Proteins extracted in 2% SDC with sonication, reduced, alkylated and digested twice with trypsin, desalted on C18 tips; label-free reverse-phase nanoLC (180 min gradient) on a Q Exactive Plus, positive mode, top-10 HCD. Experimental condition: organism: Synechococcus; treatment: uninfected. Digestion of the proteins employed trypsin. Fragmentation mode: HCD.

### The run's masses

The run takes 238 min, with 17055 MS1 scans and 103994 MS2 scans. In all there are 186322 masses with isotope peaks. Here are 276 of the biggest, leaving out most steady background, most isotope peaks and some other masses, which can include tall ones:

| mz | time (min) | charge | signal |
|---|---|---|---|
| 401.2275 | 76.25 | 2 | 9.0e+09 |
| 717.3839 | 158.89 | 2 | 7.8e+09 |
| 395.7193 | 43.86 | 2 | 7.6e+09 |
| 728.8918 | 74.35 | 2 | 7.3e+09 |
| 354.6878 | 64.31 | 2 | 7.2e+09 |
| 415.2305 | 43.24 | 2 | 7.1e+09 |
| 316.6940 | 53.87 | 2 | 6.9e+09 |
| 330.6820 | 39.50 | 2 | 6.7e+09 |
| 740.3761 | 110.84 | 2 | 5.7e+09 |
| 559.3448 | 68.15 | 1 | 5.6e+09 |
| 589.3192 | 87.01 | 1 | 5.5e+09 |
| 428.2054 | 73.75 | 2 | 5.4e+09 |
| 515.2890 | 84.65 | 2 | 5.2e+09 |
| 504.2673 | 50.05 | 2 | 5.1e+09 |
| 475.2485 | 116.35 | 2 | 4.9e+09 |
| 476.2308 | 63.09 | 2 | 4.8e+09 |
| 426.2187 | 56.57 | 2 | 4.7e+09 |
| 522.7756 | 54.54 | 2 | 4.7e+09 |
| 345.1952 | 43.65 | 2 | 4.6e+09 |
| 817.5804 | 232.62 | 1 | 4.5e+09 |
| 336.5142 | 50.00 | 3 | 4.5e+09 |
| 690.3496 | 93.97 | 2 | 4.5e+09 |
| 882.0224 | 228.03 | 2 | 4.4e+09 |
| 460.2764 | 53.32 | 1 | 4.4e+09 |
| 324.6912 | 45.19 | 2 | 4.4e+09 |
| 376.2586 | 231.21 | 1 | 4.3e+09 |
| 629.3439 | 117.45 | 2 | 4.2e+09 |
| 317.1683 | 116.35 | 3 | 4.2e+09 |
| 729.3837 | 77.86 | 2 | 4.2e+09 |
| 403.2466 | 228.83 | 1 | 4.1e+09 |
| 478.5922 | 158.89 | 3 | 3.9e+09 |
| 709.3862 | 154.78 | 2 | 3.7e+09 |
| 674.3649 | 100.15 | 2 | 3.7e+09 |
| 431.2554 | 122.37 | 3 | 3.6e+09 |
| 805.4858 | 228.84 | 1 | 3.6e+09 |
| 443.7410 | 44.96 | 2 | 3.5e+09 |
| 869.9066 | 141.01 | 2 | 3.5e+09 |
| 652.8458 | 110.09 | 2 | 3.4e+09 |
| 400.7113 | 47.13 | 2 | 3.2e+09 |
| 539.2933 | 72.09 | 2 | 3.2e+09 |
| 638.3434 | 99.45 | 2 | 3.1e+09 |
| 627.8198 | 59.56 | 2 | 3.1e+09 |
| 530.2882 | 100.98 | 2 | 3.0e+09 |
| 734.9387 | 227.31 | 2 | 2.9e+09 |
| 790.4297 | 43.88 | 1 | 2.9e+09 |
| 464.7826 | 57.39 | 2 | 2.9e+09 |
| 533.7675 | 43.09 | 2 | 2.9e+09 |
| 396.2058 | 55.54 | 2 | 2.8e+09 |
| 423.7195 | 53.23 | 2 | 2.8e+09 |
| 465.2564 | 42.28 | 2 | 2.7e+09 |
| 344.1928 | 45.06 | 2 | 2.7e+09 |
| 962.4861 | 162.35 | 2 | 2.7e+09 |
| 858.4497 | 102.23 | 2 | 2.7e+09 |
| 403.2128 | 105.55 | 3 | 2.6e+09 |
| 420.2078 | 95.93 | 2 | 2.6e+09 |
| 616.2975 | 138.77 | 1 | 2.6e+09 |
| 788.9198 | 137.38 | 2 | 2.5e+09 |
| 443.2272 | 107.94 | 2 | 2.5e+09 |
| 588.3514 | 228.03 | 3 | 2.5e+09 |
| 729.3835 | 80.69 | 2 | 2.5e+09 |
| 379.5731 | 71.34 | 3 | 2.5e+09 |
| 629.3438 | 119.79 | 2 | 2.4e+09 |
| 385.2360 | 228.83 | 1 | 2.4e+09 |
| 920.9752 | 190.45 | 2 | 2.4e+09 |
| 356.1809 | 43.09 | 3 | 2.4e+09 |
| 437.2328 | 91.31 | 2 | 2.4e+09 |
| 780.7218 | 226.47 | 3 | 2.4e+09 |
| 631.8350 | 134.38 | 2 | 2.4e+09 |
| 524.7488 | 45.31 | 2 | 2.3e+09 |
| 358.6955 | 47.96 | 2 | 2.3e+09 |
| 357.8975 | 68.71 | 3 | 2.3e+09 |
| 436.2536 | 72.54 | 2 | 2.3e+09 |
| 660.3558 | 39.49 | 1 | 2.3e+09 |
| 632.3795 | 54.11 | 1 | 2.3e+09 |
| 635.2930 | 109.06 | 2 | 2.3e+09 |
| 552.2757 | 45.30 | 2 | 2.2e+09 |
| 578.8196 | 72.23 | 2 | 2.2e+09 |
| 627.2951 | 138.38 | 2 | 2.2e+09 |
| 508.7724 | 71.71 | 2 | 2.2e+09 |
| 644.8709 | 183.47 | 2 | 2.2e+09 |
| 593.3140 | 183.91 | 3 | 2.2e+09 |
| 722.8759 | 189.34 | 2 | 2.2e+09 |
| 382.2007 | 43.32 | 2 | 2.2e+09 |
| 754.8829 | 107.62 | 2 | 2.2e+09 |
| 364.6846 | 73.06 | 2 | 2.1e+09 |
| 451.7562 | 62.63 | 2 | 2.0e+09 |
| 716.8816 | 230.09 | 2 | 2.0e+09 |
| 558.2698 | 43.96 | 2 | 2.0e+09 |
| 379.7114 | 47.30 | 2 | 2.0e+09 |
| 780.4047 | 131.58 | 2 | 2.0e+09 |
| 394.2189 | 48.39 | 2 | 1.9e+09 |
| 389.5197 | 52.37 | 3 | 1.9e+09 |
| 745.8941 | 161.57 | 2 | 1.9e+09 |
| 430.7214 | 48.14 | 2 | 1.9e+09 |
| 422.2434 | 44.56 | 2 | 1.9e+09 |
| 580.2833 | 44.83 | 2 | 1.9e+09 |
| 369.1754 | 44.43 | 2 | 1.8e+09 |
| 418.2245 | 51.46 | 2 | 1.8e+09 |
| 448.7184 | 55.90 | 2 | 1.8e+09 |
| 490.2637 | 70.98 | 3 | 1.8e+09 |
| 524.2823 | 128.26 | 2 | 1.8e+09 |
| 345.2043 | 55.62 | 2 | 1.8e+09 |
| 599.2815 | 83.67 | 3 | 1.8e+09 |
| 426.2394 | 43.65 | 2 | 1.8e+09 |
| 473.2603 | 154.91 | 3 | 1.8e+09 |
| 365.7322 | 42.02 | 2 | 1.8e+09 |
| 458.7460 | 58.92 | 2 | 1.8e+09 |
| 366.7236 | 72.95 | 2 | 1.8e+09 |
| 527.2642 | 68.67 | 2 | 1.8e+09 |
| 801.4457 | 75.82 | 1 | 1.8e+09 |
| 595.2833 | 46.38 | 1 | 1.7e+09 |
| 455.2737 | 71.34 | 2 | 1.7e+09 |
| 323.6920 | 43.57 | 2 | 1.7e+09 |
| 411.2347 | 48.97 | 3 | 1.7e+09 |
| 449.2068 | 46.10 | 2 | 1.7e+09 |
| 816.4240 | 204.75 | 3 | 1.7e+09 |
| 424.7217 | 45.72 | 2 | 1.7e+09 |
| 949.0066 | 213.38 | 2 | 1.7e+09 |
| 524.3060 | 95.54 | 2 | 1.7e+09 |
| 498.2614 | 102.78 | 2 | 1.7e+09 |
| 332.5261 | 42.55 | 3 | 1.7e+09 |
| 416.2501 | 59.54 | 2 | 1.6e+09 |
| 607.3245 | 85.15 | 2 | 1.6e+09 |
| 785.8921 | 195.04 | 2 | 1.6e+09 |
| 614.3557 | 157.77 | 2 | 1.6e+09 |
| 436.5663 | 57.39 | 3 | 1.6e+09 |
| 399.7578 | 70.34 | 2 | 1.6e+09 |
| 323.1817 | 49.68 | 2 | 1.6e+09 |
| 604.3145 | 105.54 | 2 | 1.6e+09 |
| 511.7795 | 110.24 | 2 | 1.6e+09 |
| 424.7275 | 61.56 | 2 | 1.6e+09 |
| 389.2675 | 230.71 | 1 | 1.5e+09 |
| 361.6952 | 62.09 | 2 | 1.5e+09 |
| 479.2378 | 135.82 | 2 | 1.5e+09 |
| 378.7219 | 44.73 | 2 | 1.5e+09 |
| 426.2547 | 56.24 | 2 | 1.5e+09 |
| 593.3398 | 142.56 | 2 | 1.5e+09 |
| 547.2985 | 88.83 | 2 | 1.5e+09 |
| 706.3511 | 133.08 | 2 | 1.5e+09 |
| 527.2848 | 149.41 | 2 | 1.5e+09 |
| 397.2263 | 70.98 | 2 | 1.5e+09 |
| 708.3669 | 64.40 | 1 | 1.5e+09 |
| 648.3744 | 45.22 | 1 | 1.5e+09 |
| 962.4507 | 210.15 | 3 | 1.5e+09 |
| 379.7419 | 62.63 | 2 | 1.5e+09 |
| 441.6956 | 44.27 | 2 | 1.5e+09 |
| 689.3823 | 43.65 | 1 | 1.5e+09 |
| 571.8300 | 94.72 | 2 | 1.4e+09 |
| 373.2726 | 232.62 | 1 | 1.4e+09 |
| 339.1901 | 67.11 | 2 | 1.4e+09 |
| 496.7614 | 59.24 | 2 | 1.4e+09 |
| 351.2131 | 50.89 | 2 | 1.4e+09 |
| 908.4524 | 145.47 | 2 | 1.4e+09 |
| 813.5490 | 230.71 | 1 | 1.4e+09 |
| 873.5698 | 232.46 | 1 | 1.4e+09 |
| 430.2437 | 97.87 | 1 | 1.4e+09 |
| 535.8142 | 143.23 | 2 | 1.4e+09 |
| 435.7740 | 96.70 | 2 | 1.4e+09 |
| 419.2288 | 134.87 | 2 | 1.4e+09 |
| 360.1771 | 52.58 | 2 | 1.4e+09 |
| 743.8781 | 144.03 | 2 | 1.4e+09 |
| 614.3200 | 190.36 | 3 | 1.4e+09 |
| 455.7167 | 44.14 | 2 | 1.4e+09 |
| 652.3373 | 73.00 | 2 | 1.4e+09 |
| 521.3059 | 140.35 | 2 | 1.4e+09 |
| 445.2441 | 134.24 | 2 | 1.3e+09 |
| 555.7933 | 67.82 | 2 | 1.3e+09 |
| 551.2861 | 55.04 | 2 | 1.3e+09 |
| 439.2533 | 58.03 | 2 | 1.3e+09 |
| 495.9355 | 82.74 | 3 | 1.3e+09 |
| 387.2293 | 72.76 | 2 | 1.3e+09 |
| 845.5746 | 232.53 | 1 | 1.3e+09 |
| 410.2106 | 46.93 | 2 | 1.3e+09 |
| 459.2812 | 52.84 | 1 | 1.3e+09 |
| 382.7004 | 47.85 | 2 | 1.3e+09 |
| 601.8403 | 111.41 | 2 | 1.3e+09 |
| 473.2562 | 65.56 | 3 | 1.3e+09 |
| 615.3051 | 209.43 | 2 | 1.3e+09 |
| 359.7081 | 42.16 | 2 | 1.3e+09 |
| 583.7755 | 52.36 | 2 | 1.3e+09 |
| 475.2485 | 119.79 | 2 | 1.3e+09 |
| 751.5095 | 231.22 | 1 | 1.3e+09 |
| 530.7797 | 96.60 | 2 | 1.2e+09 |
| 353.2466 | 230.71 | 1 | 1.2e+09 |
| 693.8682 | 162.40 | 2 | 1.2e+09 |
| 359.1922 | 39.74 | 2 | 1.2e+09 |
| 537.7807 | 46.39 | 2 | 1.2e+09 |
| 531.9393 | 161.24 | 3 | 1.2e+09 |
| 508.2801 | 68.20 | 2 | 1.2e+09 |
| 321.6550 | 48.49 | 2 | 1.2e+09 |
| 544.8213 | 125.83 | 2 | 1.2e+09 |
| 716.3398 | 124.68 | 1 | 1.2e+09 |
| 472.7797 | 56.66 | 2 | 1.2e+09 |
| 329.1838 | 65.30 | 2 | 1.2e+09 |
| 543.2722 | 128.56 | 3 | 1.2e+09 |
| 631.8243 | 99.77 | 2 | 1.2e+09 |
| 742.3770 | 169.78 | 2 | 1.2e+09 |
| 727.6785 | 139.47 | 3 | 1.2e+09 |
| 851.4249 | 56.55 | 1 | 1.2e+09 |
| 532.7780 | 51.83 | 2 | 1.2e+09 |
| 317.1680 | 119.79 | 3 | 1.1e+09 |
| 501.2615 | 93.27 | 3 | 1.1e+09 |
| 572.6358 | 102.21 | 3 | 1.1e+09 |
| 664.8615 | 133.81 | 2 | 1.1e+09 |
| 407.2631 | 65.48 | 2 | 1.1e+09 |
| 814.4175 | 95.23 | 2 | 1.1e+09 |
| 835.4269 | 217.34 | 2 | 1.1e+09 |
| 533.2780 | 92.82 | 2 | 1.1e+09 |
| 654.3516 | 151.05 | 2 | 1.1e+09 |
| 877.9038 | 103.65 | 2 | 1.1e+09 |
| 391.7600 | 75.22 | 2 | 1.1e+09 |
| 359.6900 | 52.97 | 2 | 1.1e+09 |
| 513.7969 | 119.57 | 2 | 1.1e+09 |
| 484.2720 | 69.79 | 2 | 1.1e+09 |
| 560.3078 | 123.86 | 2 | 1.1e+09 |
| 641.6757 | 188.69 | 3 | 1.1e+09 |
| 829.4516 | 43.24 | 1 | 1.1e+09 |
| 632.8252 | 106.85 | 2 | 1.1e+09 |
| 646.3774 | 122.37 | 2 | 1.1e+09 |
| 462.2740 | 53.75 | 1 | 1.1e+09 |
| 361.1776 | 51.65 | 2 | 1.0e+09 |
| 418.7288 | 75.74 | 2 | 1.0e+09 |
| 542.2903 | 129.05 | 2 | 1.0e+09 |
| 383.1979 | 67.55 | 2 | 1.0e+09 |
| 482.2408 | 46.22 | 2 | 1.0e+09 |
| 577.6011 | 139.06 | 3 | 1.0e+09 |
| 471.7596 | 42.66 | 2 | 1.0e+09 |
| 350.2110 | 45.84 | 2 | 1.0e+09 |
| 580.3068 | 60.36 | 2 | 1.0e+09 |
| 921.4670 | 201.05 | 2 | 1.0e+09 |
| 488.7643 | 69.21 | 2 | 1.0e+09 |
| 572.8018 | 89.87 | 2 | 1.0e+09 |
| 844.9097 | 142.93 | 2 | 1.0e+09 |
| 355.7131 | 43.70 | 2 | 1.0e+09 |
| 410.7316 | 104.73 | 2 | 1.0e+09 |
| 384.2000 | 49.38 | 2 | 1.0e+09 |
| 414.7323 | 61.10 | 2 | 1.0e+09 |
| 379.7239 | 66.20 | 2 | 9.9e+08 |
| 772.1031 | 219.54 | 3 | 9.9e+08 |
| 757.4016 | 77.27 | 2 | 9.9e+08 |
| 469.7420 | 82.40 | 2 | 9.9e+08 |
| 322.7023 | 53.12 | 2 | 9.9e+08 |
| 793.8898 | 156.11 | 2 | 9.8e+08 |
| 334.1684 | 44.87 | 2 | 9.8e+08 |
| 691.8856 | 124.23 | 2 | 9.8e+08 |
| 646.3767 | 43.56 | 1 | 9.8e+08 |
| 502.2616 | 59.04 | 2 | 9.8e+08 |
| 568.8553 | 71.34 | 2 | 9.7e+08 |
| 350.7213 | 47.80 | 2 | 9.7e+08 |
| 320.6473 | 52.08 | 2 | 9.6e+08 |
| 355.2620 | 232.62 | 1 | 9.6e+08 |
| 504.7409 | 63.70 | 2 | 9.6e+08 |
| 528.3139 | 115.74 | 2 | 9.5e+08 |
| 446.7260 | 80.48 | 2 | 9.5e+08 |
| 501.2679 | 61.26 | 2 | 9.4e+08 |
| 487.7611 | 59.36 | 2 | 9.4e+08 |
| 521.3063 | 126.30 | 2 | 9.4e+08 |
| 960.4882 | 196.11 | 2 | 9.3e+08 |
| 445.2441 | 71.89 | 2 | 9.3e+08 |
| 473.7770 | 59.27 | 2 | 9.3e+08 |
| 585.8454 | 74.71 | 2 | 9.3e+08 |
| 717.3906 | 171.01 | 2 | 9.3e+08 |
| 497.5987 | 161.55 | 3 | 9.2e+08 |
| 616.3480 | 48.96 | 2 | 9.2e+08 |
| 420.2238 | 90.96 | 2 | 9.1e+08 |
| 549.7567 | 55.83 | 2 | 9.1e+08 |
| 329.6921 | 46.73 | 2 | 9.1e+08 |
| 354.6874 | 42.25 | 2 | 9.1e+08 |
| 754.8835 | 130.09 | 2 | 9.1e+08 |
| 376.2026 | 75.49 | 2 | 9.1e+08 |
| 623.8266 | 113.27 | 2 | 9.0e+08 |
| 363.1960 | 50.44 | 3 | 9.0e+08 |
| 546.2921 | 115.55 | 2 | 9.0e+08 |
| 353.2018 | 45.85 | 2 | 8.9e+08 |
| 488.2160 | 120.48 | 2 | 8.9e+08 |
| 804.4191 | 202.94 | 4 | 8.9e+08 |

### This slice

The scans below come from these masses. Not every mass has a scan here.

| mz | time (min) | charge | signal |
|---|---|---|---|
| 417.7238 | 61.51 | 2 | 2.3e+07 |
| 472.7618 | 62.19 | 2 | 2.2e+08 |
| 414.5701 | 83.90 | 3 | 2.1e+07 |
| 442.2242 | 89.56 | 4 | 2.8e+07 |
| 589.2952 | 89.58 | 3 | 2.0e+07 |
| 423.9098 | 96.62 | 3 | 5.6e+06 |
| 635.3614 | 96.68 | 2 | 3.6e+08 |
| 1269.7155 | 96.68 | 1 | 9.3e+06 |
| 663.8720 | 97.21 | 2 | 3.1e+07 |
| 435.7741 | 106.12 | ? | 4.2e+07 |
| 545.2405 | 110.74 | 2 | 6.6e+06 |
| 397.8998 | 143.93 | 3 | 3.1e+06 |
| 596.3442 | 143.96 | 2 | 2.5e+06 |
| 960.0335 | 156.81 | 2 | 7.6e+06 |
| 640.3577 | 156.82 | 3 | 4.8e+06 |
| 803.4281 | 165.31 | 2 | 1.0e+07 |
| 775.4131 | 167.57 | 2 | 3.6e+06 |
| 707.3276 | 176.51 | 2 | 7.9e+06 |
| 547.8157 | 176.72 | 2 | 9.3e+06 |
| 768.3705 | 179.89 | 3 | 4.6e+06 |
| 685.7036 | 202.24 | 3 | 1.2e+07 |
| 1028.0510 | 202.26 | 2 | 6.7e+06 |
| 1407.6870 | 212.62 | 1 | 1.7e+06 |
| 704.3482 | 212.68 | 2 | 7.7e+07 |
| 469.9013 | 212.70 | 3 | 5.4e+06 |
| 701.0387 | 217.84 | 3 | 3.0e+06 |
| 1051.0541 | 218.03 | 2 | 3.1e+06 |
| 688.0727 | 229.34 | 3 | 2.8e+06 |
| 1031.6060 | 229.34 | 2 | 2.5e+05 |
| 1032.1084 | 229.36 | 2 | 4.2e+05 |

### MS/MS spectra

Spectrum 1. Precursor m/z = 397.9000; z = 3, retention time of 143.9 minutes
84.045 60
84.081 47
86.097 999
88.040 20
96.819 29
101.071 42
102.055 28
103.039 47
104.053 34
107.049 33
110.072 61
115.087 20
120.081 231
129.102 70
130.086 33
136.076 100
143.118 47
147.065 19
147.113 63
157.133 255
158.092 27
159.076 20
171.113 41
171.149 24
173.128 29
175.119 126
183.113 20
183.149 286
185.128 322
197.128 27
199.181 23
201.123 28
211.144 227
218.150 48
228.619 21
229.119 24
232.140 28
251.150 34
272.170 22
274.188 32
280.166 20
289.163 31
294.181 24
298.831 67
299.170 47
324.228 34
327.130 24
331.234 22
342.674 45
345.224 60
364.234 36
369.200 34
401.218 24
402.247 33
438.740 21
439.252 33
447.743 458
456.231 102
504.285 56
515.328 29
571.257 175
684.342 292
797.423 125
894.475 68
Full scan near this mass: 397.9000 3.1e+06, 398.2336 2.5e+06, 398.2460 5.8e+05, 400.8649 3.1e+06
Match: IALPLLDSHGR (99%)
Assignments:
175.119: y1
232.140: y2
369.200: y3
456.231: y4
228.619: y4(2+)
571.257: y5
684.342: y6
342.674: y6(2+)
797.423: y7
894.475: y8
447.743: y8(2+)
298.831: y8(3+)
504.285: y9(2+)
185.128: b2
158.092: y1-NH3
438.740: y8-H2O(2+)
157.133: a2
183.149: int. LP-CO
201.123: int. LD-CO
211.144: int. LP
229.119: int. LD
324.228: int. LPL
439.252: int. PLLD
86.097: imm. L/I
88.040: imm. D
110.072: imm. H

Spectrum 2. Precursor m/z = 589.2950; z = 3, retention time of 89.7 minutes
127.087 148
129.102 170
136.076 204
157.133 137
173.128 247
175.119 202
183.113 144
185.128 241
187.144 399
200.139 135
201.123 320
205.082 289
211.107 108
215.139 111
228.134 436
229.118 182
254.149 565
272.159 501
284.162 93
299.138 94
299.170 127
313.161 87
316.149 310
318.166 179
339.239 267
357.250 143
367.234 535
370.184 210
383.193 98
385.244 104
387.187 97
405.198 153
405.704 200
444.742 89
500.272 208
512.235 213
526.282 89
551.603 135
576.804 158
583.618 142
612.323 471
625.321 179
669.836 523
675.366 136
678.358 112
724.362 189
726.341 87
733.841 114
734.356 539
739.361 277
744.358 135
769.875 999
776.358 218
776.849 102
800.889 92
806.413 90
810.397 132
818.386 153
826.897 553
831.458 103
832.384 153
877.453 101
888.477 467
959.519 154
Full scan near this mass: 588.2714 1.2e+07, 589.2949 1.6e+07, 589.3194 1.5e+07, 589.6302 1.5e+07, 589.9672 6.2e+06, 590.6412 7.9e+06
Match: INAEDATHNFRPAPGR (99%)
Assignments:
175.119: y1
526.282: y9(2+)
576.804: y10(2+)
612.323: y11(2+)
669.836: y12(2+)
734.356: y13(2+)
769.875: y14(2+)
826.897: y15(2+)
551.603: y15(3+)
228.134: b2
299.170: b3
818.386: y15-NH3(2+)
211.107: b2-NH3
200.139: a2
583.618: p-NH3(3+)

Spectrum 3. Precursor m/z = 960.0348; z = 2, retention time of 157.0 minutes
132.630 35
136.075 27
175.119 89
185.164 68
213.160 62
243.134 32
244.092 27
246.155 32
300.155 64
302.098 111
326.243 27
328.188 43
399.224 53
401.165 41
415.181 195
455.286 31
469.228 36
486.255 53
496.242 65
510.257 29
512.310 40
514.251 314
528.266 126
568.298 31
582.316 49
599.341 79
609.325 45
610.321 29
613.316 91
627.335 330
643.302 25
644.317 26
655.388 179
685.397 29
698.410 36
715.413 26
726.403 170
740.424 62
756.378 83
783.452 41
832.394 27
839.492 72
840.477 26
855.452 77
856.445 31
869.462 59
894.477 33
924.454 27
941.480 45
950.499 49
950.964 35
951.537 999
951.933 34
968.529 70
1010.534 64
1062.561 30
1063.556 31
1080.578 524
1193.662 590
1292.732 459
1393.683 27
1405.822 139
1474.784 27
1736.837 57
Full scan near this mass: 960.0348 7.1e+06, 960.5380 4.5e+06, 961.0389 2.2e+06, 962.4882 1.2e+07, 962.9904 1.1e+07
Match: LVDGEIVIEPAQPQALAR (99%)
Assignments:
175.119: y1
246.155: y2
655.388: y6
783.452: y7
951.537: y9
1080.578: y10
1193.662: y11
1292.732: y12
1405.822: y13
213.160: b2
328.188: b3
514.251: b5
627.335: b6
726.403: b7
839.492: b8
968.529: b9
1062.561: y10-H2O
1063.556: y10-NH3
496.242: b5-H2O
609.325: b6-H2O
185.164: a2
486.255: a5
599.341: a6
698.410: a7
243.134: int. EI
300.155: int. GEI
302.098: int. DGE
326.243: int. IVI
399.224: int. GEIV
401.165: int. VDGE
415.181: int. DGEI
455.286: int. EIVI

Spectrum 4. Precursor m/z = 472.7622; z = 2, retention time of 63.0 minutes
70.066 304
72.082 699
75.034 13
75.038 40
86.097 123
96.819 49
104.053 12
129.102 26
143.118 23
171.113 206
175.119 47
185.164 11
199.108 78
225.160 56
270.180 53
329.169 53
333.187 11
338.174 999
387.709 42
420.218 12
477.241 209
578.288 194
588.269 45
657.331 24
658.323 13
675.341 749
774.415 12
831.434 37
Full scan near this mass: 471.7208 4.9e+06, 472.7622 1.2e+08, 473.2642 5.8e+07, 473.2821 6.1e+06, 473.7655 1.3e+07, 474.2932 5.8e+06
Match: LGVPTGSASR (99%)
Assignments:
175.119: y1
333.187: y3
420.218: y4
477.241: y5
578.288: y6
675.341: y7
338.174: y7(2+)
774.415: y8
387.709: y8(2+)
831.434: y9
171.113: b2
270.180: b3
657.331: y7-H2O
329.169: y7-H2O(2+)
143.118: a2
199.108: int. PT
70.066: imm. P
72.082: imm. V
86.097: imm. L/I

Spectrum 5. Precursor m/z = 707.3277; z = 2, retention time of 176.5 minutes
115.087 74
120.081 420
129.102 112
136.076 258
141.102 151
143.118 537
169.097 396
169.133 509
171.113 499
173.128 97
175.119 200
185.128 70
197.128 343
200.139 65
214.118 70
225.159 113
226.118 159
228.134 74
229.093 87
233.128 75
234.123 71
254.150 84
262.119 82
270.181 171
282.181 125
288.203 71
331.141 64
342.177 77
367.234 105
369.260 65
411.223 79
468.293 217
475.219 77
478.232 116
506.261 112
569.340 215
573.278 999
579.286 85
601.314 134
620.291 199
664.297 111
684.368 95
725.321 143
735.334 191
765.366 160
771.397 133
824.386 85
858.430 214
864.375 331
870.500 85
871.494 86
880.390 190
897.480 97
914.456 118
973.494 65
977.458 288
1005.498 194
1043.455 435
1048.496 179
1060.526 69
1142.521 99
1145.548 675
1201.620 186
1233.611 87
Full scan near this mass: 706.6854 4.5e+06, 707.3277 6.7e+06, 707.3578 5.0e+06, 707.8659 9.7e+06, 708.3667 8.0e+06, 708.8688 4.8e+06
Match: SSPVYDWFQER (95%)
Assignments:
175.119: y1
579.286: y4
765.366: y5
880.390: y6
1043.455: y7
1142.521: y8
620.291: y9(2+)
120.081: imm. F
136.076: imm. Y

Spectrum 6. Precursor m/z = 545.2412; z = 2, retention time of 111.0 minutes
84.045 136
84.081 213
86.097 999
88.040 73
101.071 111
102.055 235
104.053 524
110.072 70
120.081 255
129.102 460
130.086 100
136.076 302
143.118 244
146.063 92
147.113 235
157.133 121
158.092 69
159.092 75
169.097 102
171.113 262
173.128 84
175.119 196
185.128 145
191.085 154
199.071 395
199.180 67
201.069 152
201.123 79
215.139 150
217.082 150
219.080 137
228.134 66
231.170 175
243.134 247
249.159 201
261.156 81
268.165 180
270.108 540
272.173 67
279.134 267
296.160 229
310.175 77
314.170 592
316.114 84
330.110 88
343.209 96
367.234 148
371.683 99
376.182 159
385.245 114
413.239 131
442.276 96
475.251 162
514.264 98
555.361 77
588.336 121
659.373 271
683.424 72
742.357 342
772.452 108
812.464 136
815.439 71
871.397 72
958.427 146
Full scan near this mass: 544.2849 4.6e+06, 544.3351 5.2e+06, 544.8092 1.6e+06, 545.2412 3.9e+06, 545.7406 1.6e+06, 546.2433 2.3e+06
Match: MSEPMGFYK (99%)
Assignments:
147.113: y1
310.175: y2
514.264: y4
742.357: y6
371.683: y6(2+)
871.397: y7
958.427: y8
219.080: b2
129.102: y1-H2O
130.086: y1-NH3
201.069: b2-H2O
330.110: b3-H2O
191.085: a2
84.045: imm. E-H2O
84.081: imm. K-NH3
102.055: imm. E
104.053: imm. M
120.081: imm. F
136.076: imm. Y

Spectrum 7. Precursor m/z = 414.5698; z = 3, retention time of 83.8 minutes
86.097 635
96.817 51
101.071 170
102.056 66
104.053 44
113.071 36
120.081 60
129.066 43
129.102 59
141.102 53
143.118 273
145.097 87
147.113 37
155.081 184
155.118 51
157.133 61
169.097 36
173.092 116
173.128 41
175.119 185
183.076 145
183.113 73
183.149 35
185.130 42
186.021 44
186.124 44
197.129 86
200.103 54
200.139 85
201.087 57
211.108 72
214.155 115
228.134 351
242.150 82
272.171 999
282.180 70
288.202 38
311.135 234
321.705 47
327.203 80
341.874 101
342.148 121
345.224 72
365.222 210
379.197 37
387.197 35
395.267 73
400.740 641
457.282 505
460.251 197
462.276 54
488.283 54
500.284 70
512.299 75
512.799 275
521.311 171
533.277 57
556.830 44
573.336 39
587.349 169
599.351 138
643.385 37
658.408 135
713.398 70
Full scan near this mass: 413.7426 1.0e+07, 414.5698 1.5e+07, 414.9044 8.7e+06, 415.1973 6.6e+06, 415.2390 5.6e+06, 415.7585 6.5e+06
Match: ELAQQVRELR (80%)
Assignments:
175.119: y1
288.202: y2
400.740: y6(2+)
500.284: y8(2+)
556.830: y9(2+)
102.056: a1
86.097: imm. L/I
101.071: imm. Q

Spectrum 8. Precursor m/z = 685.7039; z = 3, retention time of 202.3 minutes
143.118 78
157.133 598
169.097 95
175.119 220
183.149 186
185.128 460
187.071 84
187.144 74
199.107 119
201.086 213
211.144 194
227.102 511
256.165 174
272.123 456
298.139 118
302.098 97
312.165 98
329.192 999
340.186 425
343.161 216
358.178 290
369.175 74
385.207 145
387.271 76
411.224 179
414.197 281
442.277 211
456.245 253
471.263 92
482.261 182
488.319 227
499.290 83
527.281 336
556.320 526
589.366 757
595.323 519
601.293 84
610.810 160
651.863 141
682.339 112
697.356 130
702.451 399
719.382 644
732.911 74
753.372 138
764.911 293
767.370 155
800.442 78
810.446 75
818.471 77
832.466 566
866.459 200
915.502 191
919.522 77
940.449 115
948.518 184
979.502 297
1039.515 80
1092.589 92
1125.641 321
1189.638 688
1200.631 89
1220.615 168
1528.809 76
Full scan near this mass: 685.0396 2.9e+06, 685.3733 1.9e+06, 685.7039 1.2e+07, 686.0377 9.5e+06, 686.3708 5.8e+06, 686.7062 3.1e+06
Match: AIAEAAPELPLM(ox)LYNIPGR (99%)
Assignments:
175.119: y1
329.192: y3
442.277: y4
556.320: y5
719.382: y6
832.466: y7
979.502: y8
1092.589: y9
1189.638: y10
595.323: y10(2+)
651.863: y11(2+)
1528.809: y13
764.911: y13(2+)
185.128: b2
256.165: b3
385.207: b4
456.245: b5
527.281: b6
753.372: b8
866.459: b9
312.165: y3-NH3
915.502: y8-CH4SO
1125.641: y10-CH4SO
732.911: y13-CH4SO(2+)
157.133: a2
499.290: a6
169.097: int. AP
183.149: int. LP-CO
199.107: int. PE-CO
201.086: int. AE
211.144: int. LP
227.102: int. PE
272.123: int. AEA
298.139: int. APE
340.186: int. PEL
343.161: int. AEAA
358.178: int. PLM(ox)
369.175: int. EAAP
411.224: int. APEL
471.263: int. LPLM(ox)
697.356: int. PELPLM(ox)

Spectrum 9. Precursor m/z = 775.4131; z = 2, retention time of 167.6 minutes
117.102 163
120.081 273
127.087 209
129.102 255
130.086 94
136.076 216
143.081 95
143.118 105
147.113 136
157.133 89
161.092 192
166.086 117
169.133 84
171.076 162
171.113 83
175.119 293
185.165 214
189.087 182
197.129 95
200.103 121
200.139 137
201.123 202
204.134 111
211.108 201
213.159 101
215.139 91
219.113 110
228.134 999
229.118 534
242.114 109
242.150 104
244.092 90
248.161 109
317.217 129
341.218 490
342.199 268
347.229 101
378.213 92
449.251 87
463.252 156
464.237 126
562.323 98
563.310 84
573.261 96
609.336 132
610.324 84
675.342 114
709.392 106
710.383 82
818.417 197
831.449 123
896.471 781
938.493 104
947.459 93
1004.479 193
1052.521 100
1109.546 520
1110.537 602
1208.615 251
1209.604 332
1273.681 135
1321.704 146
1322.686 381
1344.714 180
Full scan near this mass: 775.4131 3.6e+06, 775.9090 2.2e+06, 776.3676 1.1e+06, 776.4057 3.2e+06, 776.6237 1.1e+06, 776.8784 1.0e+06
Match: VQLVGDDLFVTNTK isolated at M+1 (85%)
Assignments:
147.113: y1
248.161: y2
463.252: y4
562.323: y5
709.392: y6
1052.521: y9
1109.546: y10
1208.615: y11
1321.704: y12
228.134: b2
341.218: b3
129.102: y1-H2O
130.086: y1-NH3
211.108: b2-NH3
200.139: a2
120.081: imm. F

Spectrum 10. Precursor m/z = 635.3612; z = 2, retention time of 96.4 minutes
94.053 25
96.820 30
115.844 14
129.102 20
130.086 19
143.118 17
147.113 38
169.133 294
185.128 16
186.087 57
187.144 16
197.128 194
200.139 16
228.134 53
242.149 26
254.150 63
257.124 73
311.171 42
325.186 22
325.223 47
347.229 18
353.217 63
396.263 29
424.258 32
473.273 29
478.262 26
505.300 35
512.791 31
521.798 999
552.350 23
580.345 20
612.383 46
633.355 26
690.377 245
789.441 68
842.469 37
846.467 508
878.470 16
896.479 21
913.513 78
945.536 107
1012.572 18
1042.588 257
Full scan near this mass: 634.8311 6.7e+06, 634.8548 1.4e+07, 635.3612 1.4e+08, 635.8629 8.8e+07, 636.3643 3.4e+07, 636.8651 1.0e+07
Match: GGIPVGVGQGTTVK (99%)
Assignments:
147.113: y1
347.229: y3
505.300: y5
633.355: y6
690.377: y7
789.441: y8
846.467: y9
945.536: y10
473.273: y10(2+)
1042.588: y11
521.798: y11(2+)
228.134: b3
325.186: b4
424.258: b5
580.345: b7
129.102: y1-H2O
130.086: y1-NH3
512.791: y11-H2O(2+)
200.139: a3
396.263: a5
552.350: a7
169.133: int. PV-CO
186.087: int. GQ
197.128: int. PV
254.150: int. PVG
353.217: int. PVGV

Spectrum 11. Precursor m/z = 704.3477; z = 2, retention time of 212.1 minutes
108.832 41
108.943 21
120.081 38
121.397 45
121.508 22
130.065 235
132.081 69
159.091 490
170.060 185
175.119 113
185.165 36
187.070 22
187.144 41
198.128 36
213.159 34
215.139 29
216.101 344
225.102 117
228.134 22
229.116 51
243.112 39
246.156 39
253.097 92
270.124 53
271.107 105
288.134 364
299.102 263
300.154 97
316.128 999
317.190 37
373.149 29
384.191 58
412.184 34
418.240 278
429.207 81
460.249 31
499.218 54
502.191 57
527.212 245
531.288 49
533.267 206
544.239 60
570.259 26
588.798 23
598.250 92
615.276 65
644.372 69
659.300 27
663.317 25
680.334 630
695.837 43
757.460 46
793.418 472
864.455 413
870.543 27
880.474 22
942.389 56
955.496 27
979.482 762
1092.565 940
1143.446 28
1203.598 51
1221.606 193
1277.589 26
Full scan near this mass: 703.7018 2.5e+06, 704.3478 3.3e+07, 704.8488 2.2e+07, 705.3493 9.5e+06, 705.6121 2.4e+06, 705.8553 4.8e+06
Match: WEIDALFDTAAR (99%)
Assignments:
175.119: y1
246.156: y2
317.190: y3
418.240: y4
533.267: y5
680.334: y6
793.418: y7
864.455: y8
979.482: y9
1092.565: y10
1221.606: y11
316.128: b2
429.207: b3
544.239: b4
615.276: b5
1203.598: y11-H2O
288.134: a2
695.837: p-NH3(2+)
187.070: int. DA
229.116: int. ID
300.154: int. IDA
120.081: imm. F
159.091: imm. W

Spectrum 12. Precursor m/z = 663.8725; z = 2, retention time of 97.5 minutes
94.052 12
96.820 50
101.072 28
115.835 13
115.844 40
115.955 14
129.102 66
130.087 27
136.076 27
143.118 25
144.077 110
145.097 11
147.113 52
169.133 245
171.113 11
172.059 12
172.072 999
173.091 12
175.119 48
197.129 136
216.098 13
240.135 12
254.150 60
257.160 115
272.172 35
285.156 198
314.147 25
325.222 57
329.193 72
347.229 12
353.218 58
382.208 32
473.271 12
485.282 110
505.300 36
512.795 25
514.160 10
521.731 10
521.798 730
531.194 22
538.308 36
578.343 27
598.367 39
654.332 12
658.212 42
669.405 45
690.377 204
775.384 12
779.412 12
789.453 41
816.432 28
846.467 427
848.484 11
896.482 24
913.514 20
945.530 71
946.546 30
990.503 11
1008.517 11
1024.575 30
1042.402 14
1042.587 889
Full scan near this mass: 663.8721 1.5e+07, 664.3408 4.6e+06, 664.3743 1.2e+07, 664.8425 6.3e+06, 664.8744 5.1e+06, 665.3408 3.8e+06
Against scan 10, this peptide measures about 57.02 Da heavier. The peaks in common include that scan's y5, y7, y8, y9, y10, y10(2+), y11 and y11(2+). Shifted by that mass: that scan's b3 to 285.156, b4 to 382.208.
Match: (cam)-GGIPVGVGQGTTVK (70%)
Assignments:
147.113: y1
347.229: y3
505.300: y5
690.377: y7
789.453: y8
846.467: y9
945.530: y10
473.271: y10(2+)
1042.587: y11
521.798: y11(2+)
578.343: y12(2+)
172.072: b2
285.156: b3
382.208: b4
129.102: y1-H2O
130.087: y1-NH3
1024.575: y11-H2O
512.795: y11-H2O(2+)
144.077: a2
257.160: a3
143.118: int. GI-CO
169.133: int. PV-CO
171.113: int. GI
197.129: int. PV
254.150: int. PVG
353.218: int. PVGV
101.072: imm. Q

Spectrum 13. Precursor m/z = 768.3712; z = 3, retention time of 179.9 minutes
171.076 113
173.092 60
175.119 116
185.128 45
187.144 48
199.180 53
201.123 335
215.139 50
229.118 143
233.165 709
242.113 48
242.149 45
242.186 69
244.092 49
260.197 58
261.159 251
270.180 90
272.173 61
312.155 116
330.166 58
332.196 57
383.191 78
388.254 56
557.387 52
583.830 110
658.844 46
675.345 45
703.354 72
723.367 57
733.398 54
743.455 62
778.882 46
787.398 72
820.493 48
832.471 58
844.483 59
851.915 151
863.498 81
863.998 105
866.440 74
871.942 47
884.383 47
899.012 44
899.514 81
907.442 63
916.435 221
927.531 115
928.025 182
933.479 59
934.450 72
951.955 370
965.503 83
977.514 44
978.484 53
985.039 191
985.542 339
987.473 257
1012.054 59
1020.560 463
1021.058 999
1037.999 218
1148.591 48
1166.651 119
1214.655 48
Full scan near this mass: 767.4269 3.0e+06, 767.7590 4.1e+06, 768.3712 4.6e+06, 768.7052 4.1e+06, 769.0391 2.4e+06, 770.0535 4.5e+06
Match: DLTAAEEQELDETDADLLRR (99%)
Assignments:
175.119: y1
557.387: y4
743.455: y6
658.844: y11(2+)
723.367: y12(2+)
787.398: y13(2+)
851.915: y14(2+)
916.435: y15(2+)
951.955: y16(2+)
987.473: y17(2+)
1037.999: y18(2+)
229.118: b2
330.166: b3
778.882: y13-NH3(2+)
312.155: b3-H2O
383.191: b4-H2O
201.123: a2

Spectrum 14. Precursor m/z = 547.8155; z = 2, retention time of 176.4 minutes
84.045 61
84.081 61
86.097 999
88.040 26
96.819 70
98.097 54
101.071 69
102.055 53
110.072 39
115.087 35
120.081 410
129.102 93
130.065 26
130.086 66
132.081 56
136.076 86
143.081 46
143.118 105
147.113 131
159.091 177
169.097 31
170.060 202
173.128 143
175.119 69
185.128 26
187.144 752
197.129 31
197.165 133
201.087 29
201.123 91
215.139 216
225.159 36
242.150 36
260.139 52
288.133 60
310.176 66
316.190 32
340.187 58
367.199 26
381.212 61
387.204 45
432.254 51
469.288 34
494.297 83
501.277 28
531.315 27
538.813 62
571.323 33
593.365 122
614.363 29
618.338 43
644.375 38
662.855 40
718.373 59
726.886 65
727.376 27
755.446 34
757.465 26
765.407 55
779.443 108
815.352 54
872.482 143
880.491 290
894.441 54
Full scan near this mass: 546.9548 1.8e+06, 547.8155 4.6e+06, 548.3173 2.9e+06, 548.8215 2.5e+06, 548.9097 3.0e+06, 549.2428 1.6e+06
Match: TLTWVLAYK (99%)
Assignments:
147.113: y1
310.176: y2
381.212: y3
494.297: y4
593.365: y5
779.443: y6
880.491: y7
215.139: b2
316.190: b3
129.102: y1-H2O
130.086: y1-NH3
197.129: b2-H2O
187.144: a2
538.813: p-H2O(2+)
185.128: int. LA
260.139: int. TW-CO
288.133: int. TW
387.204: int. TWV
84.081: imm. K-NH3
86.097: imm. L/I
136.076: imm. Y
159.091: imm. W

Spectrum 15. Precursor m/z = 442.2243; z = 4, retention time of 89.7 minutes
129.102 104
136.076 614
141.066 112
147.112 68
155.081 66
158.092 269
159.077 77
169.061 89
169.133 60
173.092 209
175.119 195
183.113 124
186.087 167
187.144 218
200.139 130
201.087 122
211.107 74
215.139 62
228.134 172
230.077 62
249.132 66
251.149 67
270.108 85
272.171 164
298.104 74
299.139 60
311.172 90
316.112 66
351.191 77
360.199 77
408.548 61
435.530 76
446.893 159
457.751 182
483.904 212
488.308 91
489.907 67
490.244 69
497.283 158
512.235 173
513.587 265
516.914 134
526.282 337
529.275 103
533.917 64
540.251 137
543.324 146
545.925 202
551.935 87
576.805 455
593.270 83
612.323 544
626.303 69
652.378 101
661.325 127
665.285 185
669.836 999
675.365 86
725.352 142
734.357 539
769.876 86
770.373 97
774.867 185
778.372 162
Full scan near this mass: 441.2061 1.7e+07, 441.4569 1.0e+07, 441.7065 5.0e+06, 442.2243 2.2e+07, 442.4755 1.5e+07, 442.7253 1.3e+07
The same neutral mass as scan 2, in a different charge state and at about the same time. Recurring here: scan 2's b2, y1, y9(2+), y10(2+), y11(2+), y12(2+), y13(2+) and y14(2+).
Match: INAEDATHNFRPAPGR (98%)
Assignments:
175.119: y1
497.283: y5
457.751: y8(2+)
526.282: y9(2+)
351.191: y9(3+)
576.805: y10(2+)
612.323: y11(2+)
408.548: y11(3+)
669.836: y12(2+)
446.893: y12(3+)
734.357: y13(2+)
489.907: y13(3+)
769.876: y14(2+)
513.587: y14(3+)
228.134: b2
158.092: y1-NH3
661.325: y12-NH3(2+)
725.352: y13-H2O(2+)
211.107: b2-NH3
200.139: a2
155.081: int. PG
173.092: int. AT
186.087: int. NA
201.087: int. AE
298.104: int. AED-H2O
316.112: int. AED
490.244: y13(3+) isotope
770.373: y14(2+) isotope

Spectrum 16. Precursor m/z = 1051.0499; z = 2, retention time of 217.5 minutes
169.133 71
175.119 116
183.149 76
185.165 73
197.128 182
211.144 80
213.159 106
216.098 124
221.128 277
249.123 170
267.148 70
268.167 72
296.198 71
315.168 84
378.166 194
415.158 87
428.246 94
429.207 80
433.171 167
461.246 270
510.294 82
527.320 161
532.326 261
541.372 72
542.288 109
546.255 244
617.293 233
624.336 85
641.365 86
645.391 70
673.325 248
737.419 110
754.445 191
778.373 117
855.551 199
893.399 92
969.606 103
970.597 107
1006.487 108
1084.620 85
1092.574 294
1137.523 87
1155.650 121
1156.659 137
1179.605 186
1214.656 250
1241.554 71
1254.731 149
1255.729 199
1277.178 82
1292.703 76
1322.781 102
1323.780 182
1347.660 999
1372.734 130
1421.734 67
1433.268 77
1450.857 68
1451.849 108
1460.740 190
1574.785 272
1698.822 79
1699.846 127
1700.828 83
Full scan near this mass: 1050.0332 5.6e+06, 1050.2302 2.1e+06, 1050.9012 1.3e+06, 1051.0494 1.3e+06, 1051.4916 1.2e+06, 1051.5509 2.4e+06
Match: LVTNVNLPLMLDSTEWQK (99%)
Assignments:
461.246: y3
778.373: y6
893.399: y7
1006.487: y8
1137.523: y9
1347.660: y11
1460.740: y12
1574.785: y13
213.159: b2
428.246: b4
527.320: b5
641.365: b6
754.445: b7
673.325: y5-H2O
617.293: y10-NH3(2+)
296.198: b3-H2O
510.294: b5-NH3
624.336: b6-NH3
737.419: b7-NH3
185.165: a2
315.168: int. VTN
429.207: int. TNVN

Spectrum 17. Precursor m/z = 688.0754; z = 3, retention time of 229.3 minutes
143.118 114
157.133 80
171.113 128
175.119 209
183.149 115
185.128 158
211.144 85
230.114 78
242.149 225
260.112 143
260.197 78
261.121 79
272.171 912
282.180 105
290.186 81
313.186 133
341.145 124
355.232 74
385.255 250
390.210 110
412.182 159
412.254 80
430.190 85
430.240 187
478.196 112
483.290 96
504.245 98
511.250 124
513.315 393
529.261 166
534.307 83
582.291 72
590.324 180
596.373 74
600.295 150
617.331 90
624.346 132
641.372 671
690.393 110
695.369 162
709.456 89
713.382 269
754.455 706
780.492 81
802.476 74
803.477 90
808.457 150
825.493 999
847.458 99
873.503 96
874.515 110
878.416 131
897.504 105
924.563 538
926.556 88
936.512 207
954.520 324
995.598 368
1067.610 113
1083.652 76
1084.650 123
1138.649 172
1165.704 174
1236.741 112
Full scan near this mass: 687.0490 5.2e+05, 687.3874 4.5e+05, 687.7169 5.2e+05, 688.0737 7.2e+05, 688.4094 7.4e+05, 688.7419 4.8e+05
Match: AGTEAVALIAGLAVALQQLPR (99%)
Assignments:
175.119: y1
272.171: y2
385.255: y3
513.315: y4
641.372: y5
754.455: y6
825.493: y7
924.563: y8
995.598: y9
1165.704: y11
1236.741: y12
230.114: b3
430.190: b5
529.261: b6
600.295: b7
713.382: b8
897.504: b10
954.520: b11
1067.610: b12
1138.649: b13
624.346: y5-NH3
341.145: b4-H2O
412.182: b5-H2O
511.250: b6-H2O
582.291: b7-H2O
695.369: b8-H2O
808.457: b9-H2O
936.512: b11-H2O
143.118: int. AV-CO
157.133: int. AL-CO
171.113: int. AV
183.149: int. LP-CO
185.128: int. AL
211.144: int. LP
242.149: int. LQ
313.186: int. ALQ
355.232: int. AVAL
412.254: int. VALQ
483.290: int. LQQL

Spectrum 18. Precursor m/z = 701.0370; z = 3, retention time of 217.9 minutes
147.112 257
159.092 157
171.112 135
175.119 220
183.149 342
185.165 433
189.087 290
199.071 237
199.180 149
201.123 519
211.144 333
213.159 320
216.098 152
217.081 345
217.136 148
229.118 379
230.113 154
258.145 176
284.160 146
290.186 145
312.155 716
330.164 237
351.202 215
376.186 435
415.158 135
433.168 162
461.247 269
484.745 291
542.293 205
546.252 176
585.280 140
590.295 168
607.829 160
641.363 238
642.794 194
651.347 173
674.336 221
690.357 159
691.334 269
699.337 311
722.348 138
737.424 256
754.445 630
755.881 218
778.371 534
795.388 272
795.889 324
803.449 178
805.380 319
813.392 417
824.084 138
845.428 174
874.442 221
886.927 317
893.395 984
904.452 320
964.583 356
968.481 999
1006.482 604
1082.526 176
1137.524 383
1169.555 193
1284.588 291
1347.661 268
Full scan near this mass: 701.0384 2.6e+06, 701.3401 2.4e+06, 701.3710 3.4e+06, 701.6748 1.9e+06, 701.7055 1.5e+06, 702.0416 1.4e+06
Same neutral mass as scan 16, at another charge and at about the same time. The peaks in common include that scan's b6, b7, y3, y6, y7, y8, y9 and y11.
Match: LVTNVNLPLMLDSTEWQK (99%)
Assignments:
147.112: y1
461.247: y3
590.295: y4
691.334: y5
778.371: y6
893.395: y7
1006.482: y8
1137.524: y9
1347.661: y11
674.336: y11(2+)
213.159: b2
641.363: b6
754.445: b7
964.583: b9
258.145: y2-NH3
737.424: b7-NH3
185.165: a2
159.092: imm. W

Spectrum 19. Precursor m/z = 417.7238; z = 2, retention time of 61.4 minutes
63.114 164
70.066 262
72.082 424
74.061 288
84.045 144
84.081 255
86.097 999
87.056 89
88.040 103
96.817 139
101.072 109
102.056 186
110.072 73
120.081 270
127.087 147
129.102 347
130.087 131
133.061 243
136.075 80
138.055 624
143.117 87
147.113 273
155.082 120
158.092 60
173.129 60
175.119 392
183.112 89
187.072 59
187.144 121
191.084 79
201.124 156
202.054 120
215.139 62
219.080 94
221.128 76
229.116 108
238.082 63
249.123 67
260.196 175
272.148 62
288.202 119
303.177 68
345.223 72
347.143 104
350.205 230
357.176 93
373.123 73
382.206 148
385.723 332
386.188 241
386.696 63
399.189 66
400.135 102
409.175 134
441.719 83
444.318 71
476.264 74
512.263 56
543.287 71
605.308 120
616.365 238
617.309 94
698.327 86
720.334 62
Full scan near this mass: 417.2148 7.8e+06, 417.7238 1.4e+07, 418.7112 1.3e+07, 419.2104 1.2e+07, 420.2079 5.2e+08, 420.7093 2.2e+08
Match: AM(ox)GDALLK (98%)
Assignments:
147.113: y1
260.196: y2
444.318: y4
616.365: y6
382.206: y7(2+)
219.080: b2
129.102: y1-H2O
130.087: y1-NH3
350.205: y7-CH4SO(2+)
155.082: b2-CH4SO
191.084: a2
385.723: p-CH4SO(2+)
357.176: int. GDAL
84.081: imm. K-NH3
86.097: imm. L/I
88.040: imm. D

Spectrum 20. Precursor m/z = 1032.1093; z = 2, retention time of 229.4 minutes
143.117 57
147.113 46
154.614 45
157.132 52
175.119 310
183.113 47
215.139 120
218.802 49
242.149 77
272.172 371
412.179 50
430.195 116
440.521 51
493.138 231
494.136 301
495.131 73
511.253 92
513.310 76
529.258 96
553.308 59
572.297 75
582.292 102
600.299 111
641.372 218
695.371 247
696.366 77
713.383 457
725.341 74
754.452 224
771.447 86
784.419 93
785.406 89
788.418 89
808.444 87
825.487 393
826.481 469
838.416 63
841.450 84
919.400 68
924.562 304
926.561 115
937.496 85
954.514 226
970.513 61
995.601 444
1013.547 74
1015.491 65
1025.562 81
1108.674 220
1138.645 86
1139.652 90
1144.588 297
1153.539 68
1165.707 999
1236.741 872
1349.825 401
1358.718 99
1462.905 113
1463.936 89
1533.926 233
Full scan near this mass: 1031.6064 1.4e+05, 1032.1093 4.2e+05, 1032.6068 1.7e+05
Match: AGTEAVALIAGLAVALQQLPR isolated at M+1 (99%)
Assignments:
175.119: y1
272.172: y2
513.310: y4
641.372: y5
754.452: y6
825.487: y7
924.562: y8
995.601: y9
1108.674: y10
1165.707: y11
1236.741: y12
1349.825: y13
1462.905: y14
1533.926: y15
430.195: b5
529.258: b6
600.299: b7
713.383: b8
826.481: b9
954.514: b11
1138.645: b13
412.179: b5-H2O
511.253: b6-H2O
582.292: b7-H2O
695.371: b8-H2O
808.444: b9-H2O
242.149: int. LQ
1139.652: b13 isotope

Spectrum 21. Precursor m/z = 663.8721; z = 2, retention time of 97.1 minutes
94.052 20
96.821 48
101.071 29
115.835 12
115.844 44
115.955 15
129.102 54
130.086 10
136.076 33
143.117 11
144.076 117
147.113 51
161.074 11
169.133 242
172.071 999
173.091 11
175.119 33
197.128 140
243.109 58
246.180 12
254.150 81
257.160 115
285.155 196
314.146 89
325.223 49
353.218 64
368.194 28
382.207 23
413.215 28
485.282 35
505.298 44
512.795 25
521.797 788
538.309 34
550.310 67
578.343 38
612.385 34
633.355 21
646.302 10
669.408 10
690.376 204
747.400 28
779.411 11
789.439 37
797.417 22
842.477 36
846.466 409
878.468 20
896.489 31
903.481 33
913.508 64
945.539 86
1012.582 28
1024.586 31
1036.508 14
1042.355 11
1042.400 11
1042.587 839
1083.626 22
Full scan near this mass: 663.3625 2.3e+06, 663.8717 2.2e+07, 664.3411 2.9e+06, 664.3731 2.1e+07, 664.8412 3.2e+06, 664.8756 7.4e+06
Relative to scan 10, the neutral mass is about 57.02 Da heavier. The peaks in common include scan 10's y5, y6, y7, y8, y9, y10, y11 and y11(2+). Moved by the same mass: scan 10's b3 to 285.155, b4 to 382.207.
Match: (cam)-GGIPVGVGQGTTVK (70%)
Assignments:
147.113: y1
246.180: y2
505.298: y5
633.355: y6
690.376: y7
789.439: y8
846.466: y9
945.539: y10
1042.587: y11
521.797: y11(2+)
578.343: y12(2+)
172.071: b2
285.155: b3
382.207: b4
129.102: y1-H2O
130.086: y1-NH3
512.795: y11-H2O(2+)
144.076: a2
257.160: a3
169.133: int. PV-CO
197.128: int. PV
243.109: int. GQG
254.150: int. PVG
353.218: int. PVGV
101.071: imm. Q

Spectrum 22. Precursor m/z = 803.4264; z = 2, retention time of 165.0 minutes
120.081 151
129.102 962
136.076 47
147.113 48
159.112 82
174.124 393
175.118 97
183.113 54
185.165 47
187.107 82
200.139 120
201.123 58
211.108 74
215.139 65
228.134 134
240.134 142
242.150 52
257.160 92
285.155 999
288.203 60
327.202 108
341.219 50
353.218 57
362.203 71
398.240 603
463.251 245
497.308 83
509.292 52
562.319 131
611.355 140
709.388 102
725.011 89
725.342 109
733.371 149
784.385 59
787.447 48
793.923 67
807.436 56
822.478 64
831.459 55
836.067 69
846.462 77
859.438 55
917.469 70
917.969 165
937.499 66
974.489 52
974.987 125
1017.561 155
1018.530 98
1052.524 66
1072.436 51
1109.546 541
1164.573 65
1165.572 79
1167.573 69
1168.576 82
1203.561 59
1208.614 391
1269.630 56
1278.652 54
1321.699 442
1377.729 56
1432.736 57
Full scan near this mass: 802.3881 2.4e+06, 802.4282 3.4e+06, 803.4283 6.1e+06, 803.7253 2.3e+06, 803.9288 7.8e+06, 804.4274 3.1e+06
Match: (cam)-VQLVGDDLFVTNTK (70%)
Assignments:
147.113: y1
362.203: y3
463.251: y4
562.319: y5
709.388: y6
822.478: y7
937.499: y8
1052.524: y9
1109.546: y10
1208.614: y11
1321.699: y12
285.155: b2
398.240: b3
497.308: b4
784.385: b7
1432.736: y13-NH3
129.102: a1
257.160: a2
183.113: int. VT-H2O
201.123: int. VT
242.150: int. QL
341.219: int. QLV
120.081: imm. F

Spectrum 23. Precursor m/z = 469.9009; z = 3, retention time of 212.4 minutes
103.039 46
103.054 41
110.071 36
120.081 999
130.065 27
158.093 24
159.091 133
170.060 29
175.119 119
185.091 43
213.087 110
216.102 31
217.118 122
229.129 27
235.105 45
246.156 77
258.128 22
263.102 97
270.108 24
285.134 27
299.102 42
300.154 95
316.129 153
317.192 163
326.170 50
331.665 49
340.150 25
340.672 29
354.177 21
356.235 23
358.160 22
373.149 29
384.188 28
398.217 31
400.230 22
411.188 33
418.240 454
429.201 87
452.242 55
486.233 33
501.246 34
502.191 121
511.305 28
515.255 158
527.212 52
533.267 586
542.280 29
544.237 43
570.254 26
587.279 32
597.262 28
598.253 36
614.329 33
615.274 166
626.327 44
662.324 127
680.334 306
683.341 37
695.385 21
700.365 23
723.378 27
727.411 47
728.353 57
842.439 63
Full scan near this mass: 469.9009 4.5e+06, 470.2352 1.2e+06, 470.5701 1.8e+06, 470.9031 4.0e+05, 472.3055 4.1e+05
The same neutral mass as scan 11, in a different charge state and at about the same time. Recurring here: that scan's b4, b5, y1, y2, y3, y4, y5 and y6.
Match: WEIDALFDTAAR (99%)
Assignments:
175.119: y1
246.156: y2
317.192: y3
418.240: y4
533.267: y5
680.334: y6
340.672: y6(2+)
316.129: b2
544.237: b4
615.274: b5
728.353: b6
158.093: y1-NH3
229.129: y2-NH3
400.230: y4-H2O
515.255: y5-H2O
258.128: y5-H2O(2+)
662.324: y6-H2O
331.665: y6-H2O(2+)
597.262: b5-H2O
587.279: a5
700.365: a6
235.105: int. FD-CO
263.102: int. FD
300.154: int. IDA
340.150: int. EID-H2O
358.160: int. EID
120.081: imm. F
159.091: imm. W

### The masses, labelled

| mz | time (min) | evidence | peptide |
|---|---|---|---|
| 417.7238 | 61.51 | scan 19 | AM(ox)GDALLK |
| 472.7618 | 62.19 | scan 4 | LGVPTGSASR |
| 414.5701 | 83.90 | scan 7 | ELAQQVRELR (uncertain) |
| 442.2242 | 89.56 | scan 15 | INAEDATHNFRPAPGR |
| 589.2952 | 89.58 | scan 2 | INAEDATHNFRPAPGR |
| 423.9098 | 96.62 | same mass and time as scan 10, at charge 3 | GGIPVGVGQGTTVK |
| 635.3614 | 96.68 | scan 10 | GGIPVGVGQGTTVK |
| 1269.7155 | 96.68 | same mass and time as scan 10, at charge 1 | GGIPVGVGQGTTVK |
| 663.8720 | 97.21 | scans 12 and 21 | (cam)-GGIPVGVGQGTTVK (uncertain) |
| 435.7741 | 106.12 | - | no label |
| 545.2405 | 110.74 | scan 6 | MSEPMGFYK |
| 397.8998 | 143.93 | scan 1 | IALPLLDSHGR |
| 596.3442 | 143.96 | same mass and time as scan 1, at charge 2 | IALPLLDSHGR |
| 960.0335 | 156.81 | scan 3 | LVDGEIVIEPAQPQALAR |
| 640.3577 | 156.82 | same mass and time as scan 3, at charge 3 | LVDGEIVIEPAQPQALAR |
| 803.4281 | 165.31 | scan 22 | (cam)-VQLVGDDLFVTNTK (uncertain) |
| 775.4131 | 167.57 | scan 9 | VQLVGDDLFVTNTK isolated at M+1 |
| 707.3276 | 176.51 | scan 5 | SSPVYDWFQER |
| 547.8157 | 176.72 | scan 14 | TLTWVLAYK |
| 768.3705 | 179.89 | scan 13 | DLTAAEEQELDETDADLLRR |
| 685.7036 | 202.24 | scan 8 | AIAEAAPELPLM(ox)LYNIPGR |
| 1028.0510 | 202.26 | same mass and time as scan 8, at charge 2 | AIAEAAPELPLM(ox)LYNIPGR |
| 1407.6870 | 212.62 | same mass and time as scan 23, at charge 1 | WEIDALFDTAAR |
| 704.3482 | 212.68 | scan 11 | WEIDALFDTAAR |
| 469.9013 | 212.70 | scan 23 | WEIDALFDTAAR |
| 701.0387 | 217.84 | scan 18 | LVTNVNLPLMLDSTEWQK |
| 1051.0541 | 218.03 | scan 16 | LVTNVNLPLMLDSTEWQK |
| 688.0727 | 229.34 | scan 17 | AGTEAVALIAGLAVALQQLPR |
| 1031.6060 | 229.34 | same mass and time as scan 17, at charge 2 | AGTEAVALIAGLAVALQQLPR |
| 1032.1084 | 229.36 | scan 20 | AGTEAVALIAGLAVALQQLPR isolated at M+1 |